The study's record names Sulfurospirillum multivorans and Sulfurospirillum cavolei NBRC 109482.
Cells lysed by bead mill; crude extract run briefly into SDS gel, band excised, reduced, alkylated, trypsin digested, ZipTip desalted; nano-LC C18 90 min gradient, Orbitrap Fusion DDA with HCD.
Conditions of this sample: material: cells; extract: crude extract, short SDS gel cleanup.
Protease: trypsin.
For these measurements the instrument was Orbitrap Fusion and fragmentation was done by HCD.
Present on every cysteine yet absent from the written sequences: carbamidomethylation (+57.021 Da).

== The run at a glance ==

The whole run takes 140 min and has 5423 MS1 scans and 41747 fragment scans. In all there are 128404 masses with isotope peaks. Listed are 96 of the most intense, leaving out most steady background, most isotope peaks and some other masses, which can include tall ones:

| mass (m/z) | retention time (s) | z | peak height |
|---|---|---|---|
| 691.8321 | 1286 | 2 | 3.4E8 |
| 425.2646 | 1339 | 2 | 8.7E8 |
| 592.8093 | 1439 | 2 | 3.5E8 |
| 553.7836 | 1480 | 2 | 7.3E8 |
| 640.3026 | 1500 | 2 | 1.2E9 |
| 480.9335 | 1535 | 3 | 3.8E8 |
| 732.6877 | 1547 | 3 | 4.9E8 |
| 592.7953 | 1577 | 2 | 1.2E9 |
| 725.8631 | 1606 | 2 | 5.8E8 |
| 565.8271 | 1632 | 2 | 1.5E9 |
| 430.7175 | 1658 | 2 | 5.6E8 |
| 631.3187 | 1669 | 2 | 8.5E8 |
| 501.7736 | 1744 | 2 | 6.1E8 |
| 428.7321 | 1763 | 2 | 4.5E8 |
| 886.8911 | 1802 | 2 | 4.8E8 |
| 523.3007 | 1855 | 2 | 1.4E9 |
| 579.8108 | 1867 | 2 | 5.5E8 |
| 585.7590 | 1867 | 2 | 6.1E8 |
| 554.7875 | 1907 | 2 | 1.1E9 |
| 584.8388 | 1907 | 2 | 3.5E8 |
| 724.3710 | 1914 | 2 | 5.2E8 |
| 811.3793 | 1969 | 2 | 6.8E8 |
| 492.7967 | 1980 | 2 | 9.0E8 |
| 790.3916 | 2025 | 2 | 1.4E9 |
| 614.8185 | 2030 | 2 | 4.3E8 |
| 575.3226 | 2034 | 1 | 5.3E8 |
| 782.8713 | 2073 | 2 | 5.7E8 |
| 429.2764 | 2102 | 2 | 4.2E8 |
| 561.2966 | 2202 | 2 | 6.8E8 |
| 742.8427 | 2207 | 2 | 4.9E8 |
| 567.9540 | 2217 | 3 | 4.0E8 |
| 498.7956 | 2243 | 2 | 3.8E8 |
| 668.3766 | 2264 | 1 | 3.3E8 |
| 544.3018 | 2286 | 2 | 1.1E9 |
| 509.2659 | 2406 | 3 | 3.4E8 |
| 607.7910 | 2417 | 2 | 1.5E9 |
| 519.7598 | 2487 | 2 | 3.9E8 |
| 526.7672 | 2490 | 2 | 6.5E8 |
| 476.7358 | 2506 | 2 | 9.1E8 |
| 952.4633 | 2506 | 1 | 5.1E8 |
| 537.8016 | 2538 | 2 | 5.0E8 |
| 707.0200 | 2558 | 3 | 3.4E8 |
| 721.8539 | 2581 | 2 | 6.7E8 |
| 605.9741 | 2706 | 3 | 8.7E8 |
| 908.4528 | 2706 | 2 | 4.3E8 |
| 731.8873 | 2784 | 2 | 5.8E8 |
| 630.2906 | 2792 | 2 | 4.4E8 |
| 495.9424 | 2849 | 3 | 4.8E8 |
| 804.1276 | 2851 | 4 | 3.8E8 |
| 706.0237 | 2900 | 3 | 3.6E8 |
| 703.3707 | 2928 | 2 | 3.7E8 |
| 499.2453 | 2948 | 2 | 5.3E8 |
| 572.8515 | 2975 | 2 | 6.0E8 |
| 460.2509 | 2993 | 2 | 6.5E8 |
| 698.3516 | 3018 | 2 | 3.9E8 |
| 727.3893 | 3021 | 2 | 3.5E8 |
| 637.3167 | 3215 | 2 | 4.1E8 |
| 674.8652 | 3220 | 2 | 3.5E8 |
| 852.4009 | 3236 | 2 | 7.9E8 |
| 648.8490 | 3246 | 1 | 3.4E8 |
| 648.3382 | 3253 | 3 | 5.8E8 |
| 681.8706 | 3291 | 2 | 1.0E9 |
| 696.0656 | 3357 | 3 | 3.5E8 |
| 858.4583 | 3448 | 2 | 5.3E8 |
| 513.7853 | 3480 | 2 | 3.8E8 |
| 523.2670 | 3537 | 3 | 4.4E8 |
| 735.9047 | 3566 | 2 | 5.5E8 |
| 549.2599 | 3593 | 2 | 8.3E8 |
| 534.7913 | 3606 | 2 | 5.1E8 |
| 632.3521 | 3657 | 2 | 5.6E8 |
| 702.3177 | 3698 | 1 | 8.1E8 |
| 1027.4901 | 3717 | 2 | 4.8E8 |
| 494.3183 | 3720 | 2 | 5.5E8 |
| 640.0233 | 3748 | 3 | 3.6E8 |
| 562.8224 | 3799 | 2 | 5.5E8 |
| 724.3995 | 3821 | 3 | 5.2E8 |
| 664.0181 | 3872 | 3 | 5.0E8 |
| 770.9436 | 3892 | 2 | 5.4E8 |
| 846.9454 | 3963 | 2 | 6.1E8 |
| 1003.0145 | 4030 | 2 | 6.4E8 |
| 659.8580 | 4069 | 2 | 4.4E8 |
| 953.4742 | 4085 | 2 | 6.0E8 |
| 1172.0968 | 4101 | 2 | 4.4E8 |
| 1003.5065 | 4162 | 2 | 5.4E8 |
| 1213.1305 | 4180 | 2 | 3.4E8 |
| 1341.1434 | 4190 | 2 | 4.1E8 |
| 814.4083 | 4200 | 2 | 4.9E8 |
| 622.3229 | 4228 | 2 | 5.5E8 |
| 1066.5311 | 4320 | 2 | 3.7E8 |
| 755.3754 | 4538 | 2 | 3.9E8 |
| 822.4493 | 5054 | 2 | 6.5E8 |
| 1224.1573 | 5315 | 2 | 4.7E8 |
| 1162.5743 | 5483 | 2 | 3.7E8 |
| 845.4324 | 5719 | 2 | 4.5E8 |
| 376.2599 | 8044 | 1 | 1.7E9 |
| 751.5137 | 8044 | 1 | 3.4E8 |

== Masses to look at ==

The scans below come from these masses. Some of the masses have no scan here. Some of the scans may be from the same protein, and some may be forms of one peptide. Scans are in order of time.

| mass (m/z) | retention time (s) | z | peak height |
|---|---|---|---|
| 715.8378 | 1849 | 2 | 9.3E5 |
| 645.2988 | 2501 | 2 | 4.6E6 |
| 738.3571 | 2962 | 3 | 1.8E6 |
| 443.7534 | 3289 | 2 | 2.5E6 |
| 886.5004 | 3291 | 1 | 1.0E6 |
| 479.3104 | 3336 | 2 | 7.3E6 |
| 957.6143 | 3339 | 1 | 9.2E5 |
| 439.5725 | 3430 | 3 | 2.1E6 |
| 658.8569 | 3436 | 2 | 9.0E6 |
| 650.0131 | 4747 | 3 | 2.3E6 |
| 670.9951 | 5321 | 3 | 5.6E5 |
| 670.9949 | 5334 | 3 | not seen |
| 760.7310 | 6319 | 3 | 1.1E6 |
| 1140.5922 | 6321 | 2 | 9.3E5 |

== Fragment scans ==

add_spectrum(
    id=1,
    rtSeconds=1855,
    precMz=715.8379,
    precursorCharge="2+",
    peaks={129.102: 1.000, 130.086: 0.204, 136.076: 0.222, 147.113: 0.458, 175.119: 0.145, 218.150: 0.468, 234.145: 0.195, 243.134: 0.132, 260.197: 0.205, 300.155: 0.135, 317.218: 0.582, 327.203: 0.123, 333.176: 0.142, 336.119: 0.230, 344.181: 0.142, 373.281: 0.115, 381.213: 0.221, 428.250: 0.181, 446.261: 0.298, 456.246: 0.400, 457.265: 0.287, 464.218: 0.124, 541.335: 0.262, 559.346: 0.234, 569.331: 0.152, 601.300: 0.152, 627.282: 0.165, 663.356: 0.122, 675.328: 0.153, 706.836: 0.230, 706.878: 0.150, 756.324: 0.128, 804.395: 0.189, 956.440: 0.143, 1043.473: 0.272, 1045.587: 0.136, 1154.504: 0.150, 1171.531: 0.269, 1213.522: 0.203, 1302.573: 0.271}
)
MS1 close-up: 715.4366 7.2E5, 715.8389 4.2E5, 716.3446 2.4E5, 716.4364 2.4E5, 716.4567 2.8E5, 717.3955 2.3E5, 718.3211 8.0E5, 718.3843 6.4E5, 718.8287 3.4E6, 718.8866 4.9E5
Ion assignments:
147.113,y1
218.150,y2
333.176,y3
464.218,y4
627.282,y5
756.324,y6
956.440,y8
1043.473,y9
1171.531,y10
1302.573,y11
804.395,b7
1213.522,b10
129.102,y1-H2O
130.086,y1-NH3
1154.504,y10-NH3
706.836,prec-H2O^2
136.076,immonium Y
Sequences that fit:
1. KMQSSLEYMDAK | 0.99

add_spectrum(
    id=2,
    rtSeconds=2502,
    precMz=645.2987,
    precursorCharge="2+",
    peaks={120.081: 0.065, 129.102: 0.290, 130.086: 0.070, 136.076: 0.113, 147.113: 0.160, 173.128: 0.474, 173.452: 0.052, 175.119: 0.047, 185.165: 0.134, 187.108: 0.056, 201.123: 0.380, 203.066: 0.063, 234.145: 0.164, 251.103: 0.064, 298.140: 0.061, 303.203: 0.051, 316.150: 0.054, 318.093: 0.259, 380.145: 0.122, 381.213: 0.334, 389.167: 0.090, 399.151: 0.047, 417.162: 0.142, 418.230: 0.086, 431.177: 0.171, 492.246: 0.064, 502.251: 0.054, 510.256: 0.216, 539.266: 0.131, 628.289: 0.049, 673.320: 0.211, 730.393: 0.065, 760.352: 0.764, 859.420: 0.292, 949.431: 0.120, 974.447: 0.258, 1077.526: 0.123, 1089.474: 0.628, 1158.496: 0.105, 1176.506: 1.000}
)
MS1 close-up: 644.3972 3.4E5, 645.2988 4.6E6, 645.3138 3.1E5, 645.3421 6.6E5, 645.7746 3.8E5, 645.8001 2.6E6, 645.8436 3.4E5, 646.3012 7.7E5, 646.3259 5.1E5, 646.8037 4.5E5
Ion assignments:
147.113,y1
234.145,y2
381.213,y3
510.256,y4
673.320,y5
760.352,y6
859.420,y7
974.447,y8
1089.474,y9
1176.506,y10
201.123,b2
316.150,b3
431.177,b4
129.102,y1-H2O
130.086,y1-NH3
492.246,y4-H2O
1158.496,y10-H2O
298.140,b3-H2O
173.128,a2
187.108,internal-VS
203.066,internal-SD
251.103,internal-SY
318.093,internal-SDD
380.145,internal-SYE
417.162,internal-SDDV
120.081,immonium F
136.076,immonium Y
Sequences that fit:
1. ISDDVSYEFSK | 0.99

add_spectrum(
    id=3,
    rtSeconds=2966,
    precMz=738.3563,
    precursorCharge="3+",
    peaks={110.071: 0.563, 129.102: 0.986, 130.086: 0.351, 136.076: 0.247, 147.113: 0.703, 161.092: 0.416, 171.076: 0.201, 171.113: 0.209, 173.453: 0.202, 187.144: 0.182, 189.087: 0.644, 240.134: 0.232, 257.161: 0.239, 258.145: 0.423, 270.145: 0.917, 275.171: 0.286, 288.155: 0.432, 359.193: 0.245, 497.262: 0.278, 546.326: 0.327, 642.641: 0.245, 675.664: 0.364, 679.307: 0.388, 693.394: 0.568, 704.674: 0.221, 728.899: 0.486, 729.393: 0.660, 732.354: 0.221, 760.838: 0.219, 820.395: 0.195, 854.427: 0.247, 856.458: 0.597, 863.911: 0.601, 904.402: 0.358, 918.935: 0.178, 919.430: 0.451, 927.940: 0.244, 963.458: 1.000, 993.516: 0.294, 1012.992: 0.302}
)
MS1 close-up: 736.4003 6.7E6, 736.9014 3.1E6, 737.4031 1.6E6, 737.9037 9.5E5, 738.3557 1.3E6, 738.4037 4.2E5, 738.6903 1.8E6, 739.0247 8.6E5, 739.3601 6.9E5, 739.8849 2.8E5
Ion assignments:
147.113,y1
275.171,y2
546.326,y5
693.394,y6
856.458,y7
993.516,y8
497.262,y8^2
820.395,y13^2
863.911,y14^2
927.940,y15^2
963.458,y16^2
642.641,y16^3
1012.992,y17^2
675.664,y17^3
704.674,y18^3
189.087,b2
288.155,b3
359.193,b4
679.307,b12^2
760.838,b13^2
129.102,y1-H2O
130.086,y1-NH3
257.161,y2-H2O
258.145,y2-NH3
918.935,y15-H2O^2
919.430,y15-NH3^2
171.076,b2-H2O
270.145,b3-H2O
904.402,b16-H2O^2
161.092,a2
732.354,prec-H2O^3
171.113,internal-VA
110.071,immonium H
136.076,immonium Y
Sequences that fit:
1. TSVAQSKEEMEHYFGTLQK | 0.99

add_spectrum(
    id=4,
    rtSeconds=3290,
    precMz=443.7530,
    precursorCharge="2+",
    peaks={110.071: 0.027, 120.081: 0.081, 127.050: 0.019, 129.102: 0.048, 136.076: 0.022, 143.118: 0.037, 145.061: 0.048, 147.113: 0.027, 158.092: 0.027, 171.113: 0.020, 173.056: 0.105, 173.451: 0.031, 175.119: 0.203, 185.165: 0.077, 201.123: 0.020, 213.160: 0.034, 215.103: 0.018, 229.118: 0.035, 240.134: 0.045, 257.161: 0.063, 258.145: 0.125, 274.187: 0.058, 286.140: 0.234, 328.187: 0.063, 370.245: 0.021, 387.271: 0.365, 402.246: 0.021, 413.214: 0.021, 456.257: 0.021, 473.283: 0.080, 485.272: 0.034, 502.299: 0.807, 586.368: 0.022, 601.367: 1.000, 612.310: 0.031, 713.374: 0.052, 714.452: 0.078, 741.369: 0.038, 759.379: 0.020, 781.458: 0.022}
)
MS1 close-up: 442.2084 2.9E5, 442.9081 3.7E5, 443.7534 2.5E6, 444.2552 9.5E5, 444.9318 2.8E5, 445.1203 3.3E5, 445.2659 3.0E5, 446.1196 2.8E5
Ion assignments:
175.119,y1
274.187,y2
387.271,y3
502.299,y4
601.367,y5
714.452,y6
173.056,b2
286.140,b3
158.092,y1-NH3
257.161,y2-NH3
370.245,y3-NH3
485.272,y4-NH3
145.061,a2
258.145,a3
143.118,internal-GL-CO
171.113,internal-GL
185.165,internal-LV-CO
201.123,internal-DL-CO
213.160,internal-LV
215.103,internal-VD
229.118,internal-DL
328.187,internal-LVD
Sequences that fit:
1. DGLVDLVR | 0.99

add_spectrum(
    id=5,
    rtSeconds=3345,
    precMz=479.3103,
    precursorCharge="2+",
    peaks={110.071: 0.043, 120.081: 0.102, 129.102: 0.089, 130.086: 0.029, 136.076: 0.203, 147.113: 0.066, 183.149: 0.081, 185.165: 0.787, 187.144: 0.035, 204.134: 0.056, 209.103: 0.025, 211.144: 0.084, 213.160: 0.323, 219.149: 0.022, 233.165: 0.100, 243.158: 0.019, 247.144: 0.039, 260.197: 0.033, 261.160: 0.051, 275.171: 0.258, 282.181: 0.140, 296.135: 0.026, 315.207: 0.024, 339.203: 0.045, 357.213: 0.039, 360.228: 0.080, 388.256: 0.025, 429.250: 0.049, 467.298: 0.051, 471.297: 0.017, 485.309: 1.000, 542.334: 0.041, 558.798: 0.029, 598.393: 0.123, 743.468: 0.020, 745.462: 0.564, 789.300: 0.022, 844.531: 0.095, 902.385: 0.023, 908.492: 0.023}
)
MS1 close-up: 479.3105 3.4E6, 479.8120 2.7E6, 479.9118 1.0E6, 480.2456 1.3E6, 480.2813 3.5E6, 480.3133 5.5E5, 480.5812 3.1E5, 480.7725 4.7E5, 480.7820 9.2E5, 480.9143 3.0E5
Ion assignments:
147.113,y1
204.134,y2
275.171,y3
388.256,y4
485.309,y5
243.158,y5^2
598.393,y6
745.462,y7
844.531,y8
213.160,b2
360.228,b3
129.102,y1-H2O
130.086,y1-NH3
185.165,a2
183.149,internal-IP-CO
211.144,internal-IP
219.149,internal-VF-CO
233.165,internal-FI-CO
247.144,internal-VF
261.160,internal-FI
282.181,internal-PIA
339.203,internal-PIAG
471.297,internal-FIPI
120.081,immonium F
Sequences that fit:
1. IVFIPIAGK | 0.99

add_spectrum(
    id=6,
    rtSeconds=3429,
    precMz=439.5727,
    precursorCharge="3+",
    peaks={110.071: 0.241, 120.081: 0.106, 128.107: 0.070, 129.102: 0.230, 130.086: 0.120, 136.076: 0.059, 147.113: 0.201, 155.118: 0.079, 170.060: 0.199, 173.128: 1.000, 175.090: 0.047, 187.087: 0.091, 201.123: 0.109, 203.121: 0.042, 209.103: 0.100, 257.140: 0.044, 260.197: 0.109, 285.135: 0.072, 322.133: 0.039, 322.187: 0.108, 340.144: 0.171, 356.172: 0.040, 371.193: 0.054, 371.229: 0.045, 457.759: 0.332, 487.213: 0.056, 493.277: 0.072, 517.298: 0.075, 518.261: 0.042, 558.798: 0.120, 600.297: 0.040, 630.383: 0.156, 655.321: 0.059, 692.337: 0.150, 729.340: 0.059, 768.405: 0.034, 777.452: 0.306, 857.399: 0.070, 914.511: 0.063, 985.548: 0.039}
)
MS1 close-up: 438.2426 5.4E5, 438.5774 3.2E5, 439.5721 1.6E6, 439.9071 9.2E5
Ion assignments:
147.113,y1
260.197,y2
517.298,y4
630.383,y5
777.452,y6
914.511,y7
457.759,y7^2
985.548,y8
493.277,y8^2
558.798,y9^2
201.123,b2
129.102,y1-H2O
130.086,y1-NH3
371.229,y3-NH3
173.128,a2
209.103,internal-AH
257.140,internal-HF-CO
285.135,internal-HF
340.144,internal-MAH
356.172,internal-AHF
371.193,internal-LEQ
487.213,internal-MAHF
518.261,internal-FLEQ
110.071,immonium H
120.081,immonium F
Sequences that fit:
1. TVMAHFLEQIK | 0.99

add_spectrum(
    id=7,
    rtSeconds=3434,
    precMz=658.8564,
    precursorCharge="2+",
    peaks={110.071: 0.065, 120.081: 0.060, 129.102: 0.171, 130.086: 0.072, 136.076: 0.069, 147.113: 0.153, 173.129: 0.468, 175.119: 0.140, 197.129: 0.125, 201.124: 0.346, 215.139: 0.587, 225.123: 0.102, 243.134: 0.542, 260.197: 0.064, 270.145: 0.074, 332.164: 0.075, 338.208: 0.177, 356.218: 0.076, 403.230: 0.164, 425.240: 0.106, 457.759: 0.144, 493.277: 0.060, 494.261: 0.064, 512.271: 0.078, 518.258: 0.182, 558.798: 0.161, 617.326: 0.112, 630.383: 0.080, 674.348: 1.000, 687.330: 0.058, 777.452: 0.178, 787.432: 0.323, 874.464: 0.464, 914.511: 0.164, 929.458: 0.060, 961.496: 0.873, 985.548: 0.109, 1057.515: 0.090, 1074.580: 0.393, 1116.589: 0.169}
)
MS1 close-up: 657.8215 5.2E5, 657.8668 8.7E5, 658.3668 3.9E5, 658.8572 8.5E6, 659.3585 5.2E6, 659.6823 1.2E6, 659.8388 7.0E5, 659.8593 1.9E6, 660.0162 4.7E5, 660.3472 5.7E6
Same neutral mass as scan 6, in a different charge state and at about the same time. Shared peaks include that scan's y2, y5, y6, y7, y7^2, y8, y8^2 and y9^2.
Ion assignments:
147.113,y1
260.197,y2
630.383,y5
777.452,y6
914.511,y7
457.759,y7^2
985.548,y8
493.277,y8^2
1116.589,y9
558.798,y9^2
201.124,b2
332.164,b3
687.330,b6
929.458,b8
1057.515,b9
129.102,y1-H2O
130.086,y1-NH3
173.129,a2
110.071,immonium H
120.081,immonium F
Sequences that fit:
1. TVMAHFLEQIK | 0.99
Likely also present: ELLSSIGVDVER, 2+, precursor 658.86. Ions: y1 175.119, b2 243.134, b3 356.218, y3 403.230, y4 518.258, y5 617.326, y6 674.348, y7 787.432, y8 874.464, y9 961.496, y10 1074.580

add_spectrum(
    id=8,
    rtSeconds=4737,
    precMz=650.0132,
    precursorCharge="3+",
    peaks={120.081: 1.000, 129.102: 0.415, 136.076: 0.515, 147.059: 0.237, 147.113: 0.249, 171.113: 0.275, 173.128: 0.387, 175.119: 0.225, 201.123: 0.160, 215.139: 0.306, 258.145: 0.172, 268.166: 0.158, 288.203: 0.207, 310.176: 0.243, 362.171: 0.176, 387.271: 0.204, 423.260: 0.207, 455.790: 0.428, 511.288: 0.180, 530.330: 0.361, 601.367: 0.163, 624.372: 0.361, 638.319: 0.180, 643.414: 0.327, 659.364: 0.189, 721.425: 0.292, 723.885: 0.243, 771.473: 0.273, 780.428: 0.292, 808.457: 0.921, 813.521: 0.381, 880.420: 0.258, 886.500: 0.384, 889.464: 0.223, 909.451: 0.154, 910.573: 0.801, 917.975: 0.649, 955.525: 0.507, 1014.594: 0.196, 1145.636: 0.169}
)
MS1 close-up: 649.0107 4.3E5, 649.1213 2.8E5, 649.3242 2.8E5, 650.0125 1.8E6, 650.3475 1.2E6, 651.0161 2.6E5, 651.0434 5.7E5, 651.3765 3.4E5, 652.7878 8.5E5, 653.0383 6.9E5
Compared with scan 4, this peptide measures about 1061.53 Da heavier. Shared peaks include that scan's y1, y3 and y5.
Ion assignments:
175.119,y1
387.271,y3
601.367,y5
771.473,y7
886.500,y8
1014.594,y9
1145.636,y10
659.364,y12^2
723.885,y13^2
780.428,y14^2
889.464,y16^2
917.975,y17^2
171.113,b2
258.145,b3
Sequences that fit:
1. IGSMIETAMKDGLVDLVR | 0.99

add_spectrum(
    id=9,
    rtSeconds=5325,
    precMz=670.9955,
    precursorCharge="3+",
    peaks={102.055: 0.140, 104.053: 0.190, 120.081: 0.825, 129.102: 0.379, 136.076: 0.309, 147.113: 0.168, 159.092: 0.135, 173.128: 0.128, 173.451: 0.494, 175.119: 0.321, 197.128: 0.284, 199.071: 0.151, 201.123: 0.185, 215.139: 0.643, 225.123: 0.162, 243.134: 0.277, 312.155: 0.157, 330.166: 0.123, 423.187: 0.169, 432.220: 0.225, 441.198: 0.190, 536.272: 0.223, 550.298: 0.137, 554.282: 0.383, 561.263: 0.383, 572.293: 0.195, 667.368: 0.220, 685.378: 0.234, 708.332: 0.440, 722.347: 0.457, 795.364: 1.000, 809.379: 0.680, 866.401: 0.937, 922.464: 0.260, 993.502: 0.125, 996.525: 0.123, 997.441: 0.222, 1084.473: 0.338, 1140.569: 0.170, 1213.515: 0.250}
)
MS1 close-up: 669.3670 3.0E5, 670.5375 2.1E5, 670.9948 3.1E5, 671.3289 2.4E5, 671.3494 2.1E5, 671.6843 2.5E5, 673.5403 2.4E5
Ion assignments:
175.119,y1
432.220,y3
561.263,y4
708.332,y5
795.364,y6
866.401,y7
997.441,y8
1084.473,y9
1213.515,y10
243.134,b2
572.293,b5
685.378,b6
225.123,b2-H2O
441.198,b4-H2O
554.282,b5-H2O
667.368,b6-H2O
996.525,b9-H2O
102.055,a1
215.139,a2
173.128,internal-SI-CO
201.123,internal-SI
312.155,internal-IES-H2O
330.166,internal-IES
104.053,immonium M
120.081,immonium F
Sequences that fit:
1. EIESIIIESMASFEQER | 0.98

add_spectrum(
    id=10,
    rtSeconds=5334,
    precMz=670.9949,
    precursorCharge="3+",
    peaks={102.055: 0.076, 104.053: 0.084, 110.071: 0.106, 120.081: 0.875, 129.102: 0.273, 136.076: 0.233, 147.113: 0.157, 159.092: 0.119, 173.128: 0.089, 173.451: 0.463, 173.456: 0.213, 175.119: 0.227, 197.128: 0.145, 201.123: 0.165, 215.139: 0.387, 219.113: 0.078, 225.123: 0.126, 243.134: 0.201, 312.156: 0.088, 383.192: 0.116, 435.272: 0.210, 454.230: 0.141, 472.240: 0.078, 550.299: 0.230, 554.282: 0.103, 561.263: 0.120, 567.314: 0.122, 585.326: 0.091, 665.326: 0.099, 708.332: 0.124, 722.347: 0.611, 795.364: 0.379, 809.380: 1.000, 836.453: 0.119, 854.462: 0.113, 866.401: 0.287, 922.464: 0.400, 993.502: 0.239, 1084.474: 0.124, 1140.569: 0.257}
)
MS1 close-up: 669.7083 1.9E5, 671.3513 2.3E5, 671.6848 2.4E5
Same precursor as scan 9 and at about the same time. Recurring here: that scan's b2, y1, y4, y5, y6, y7 and y9.
Ion assignments:
175.119,y1
561.263,y4
708.332,y5
795.364,y6
866.401,y7
1084.474,y9
243.134,b2
225.123,b2-H2O
554.282,b5-H2O
102.055,a1
215.139,a2
665.326,prec-NH3^3
104.053,immonium M
120.081,immonium F
Sequences that fit:
1. EIESIIIESMASFEQER | 0.90

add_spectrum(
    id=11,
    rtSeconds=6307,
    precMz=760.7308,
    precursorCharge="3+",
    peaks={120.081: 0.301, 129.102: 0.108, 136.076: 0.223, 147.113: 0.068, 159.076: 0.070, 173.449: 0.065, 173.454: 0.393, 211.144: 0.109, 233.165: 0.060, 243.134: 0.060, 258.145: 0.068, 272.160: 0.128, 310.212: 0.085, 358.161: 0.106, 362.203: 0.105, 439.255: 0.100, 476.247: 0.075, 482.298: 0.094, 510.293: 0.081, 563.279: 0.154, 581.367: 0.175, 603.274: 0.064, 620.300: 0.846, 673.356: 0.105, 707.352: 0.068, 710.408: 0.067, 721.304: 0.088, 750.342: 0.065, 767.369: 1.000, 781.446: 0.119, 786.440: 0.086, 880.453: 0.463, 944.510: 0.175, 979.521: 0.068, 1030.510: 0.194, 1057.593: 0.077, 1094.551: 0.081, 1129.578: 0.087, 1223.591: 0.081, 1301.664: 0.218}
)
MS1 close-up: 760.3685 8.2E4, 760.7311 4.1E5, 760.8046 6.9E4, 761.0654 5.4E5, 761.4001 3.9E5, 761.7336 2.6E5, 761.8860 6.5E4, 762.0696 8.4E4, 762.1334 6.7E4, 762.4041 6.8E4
Ion assignments:
147.113,y1
362.203,y3
476.247,y4
563.279,y5
620.300,y6
767.369,y7
880.453,y8
979.521,y9
1094.551,y10
1223.591,y11
159.076,b2
272.160,b3
482.298,b5
581.367,b6
710.408,b7
781.446,b8
944.510,b9
1057.593,b10
1301.664,b12
129.102,y1-H2O
258.145,y2-NH3
603.274,y6-NH3
750.342,y7-NH3
211.144,internal-LP
243.134,internal-LE
310.212,internal-PLV
358.161,internal-LED
439.255,internal-PLVE
510.293,internal-PLVEA
673.356,internal-PLVEAY
120.081,immonium F
136.076,immonium Y
Sequences that fit:
1. TGLPLVEAYLEDVLFGSNSQK | 0.99

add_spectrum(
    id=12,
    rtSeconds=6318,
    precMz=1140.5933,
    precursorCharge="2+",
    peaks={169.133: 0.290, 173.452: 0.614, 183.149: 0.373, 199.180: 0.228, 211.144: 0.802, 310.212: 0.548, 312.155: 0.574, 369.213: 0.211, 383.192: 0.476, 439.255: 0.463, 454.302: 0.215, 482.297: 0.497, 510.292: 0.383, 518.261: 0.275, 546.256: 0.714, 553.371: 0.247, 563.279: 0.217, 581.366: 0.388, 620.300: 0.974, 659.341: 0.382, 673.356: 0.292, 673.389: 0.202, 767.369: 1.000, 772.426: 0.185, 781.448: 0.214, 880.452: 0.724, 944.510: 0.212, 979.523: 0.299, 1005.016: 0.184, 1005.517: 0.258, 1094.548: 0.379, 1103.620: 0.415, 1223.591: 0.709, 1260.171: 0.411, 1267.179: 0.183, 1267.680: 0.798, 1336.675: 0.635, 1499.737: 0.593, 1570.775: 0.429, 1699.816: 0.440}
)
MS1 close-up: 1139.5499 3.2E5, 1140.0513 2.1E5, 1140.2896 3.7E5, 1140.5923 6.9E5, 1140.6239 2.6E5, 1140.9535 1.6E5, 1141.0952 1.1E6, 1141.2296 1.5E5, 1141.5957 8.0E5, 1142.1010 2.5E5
The same neutral mass as scan 11, in a different charge state and at about the same time. Recurring here: that scan's b9, y5, y6, y7, y8, y9, y10 and y11.
Ion assignments:
563.279,y5
620.300,y6
767.369,y7
880.452,y8
979.523,y9
1094.548,y10
1223.591,y11
1336.675,y12
1499.737,y13
1570.775,y14
1699.816,y15
1005.016,y18^2
369.213,b4
482.297,b5
581.366,b6
781.448,b8
944.510,b9
546.256,y5-NH3
454.302,a5
553.371,a6
183.149,internal-LP-CO
211.144,internal-LP
310.212,internal-PLV
439.255,internal-PLVE
510.292,internal-PLVEA
673.356,internal-PLVEAY
1005.517,y18^2+i
Sequences that fit:
1. TGLPLVEAYLEDVLFGSNSQK | 0.99

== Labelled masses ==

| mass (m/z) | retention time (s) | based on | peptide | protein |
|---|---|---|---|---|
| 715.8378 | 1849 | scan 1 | KMQSSLEYMDAK | Dynamin-like domain-containing protein (A0AA86DXA7) |
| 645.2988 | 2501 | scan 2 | ISDDVSYEFSK | Dynamin-like domain-containing protein (A0AA86DXA7) |
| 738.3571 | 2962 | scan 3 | TSVAQSKEEMEHYFGTLQK | Dynamin-like domain-containing protein (A0AA86DXA7) |
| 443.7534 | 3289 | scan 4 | DGLVDLVR | Dynamin-like domain-containing protein (A0AA86DXA7) |
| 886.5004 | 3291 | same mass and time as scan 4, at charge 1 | DGLVDLVR | Dynamin-like domain-containing protein (A0AA86DXA7) |
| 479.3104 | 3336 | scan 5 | IVFIPIAGK | Dynamin-like domain-containing protein (A0AA86DXA7) |
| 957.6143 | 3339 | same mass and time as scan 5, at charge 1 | IVFIPIAGK | Dynamin-like domain-containing protein (A0AA86DXA7) |
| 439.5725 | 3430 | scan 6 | TVMAHFLEQIK | Dynamin-like domain-containing protein (A0AA86DXA7) |
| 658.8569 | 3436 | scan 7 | TVMAHFLEQIK | Dynamin-like domain-containing protein (A0AA86DXA7) |
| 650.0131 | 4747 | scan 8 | IGSMIETAMKDGLVDLVR | Dynamin-like domain-containing protein (A0AA86DXA7) |
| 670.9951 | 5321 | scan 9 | EIESIIIESMASFEQER | Dynamin-like domain-containing protein (A0AA86DXA7) |
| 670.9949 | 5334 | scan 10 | EIESIIIESMASFEQER | Dynamin-like domain-containing protein (A0AA86DXA7) |
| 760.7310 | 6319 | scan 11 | TGLPLVEAYLEDVLFGSNSQK | Dynamin-like domain-containing protein (A0AA86DXA7) |
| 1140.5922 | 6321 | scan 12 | TGLPLVEAYLEDVLFGSNSQK | Dynamin-like domain-containing protein (A0AA86DXA7) |

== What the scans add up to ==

- Scans 1, 2, 3, 4, 5, 6, 7, 8, 9, 10, 11 and 12: 9 peptides of Dynamin-like domain-containing protein (SMUL_0553, A0AA86DXA7). These scans cover residues 435-443, 466-486, 497-513, 535-564, 581-591, 601-618 and 627-638 of its 790 residues.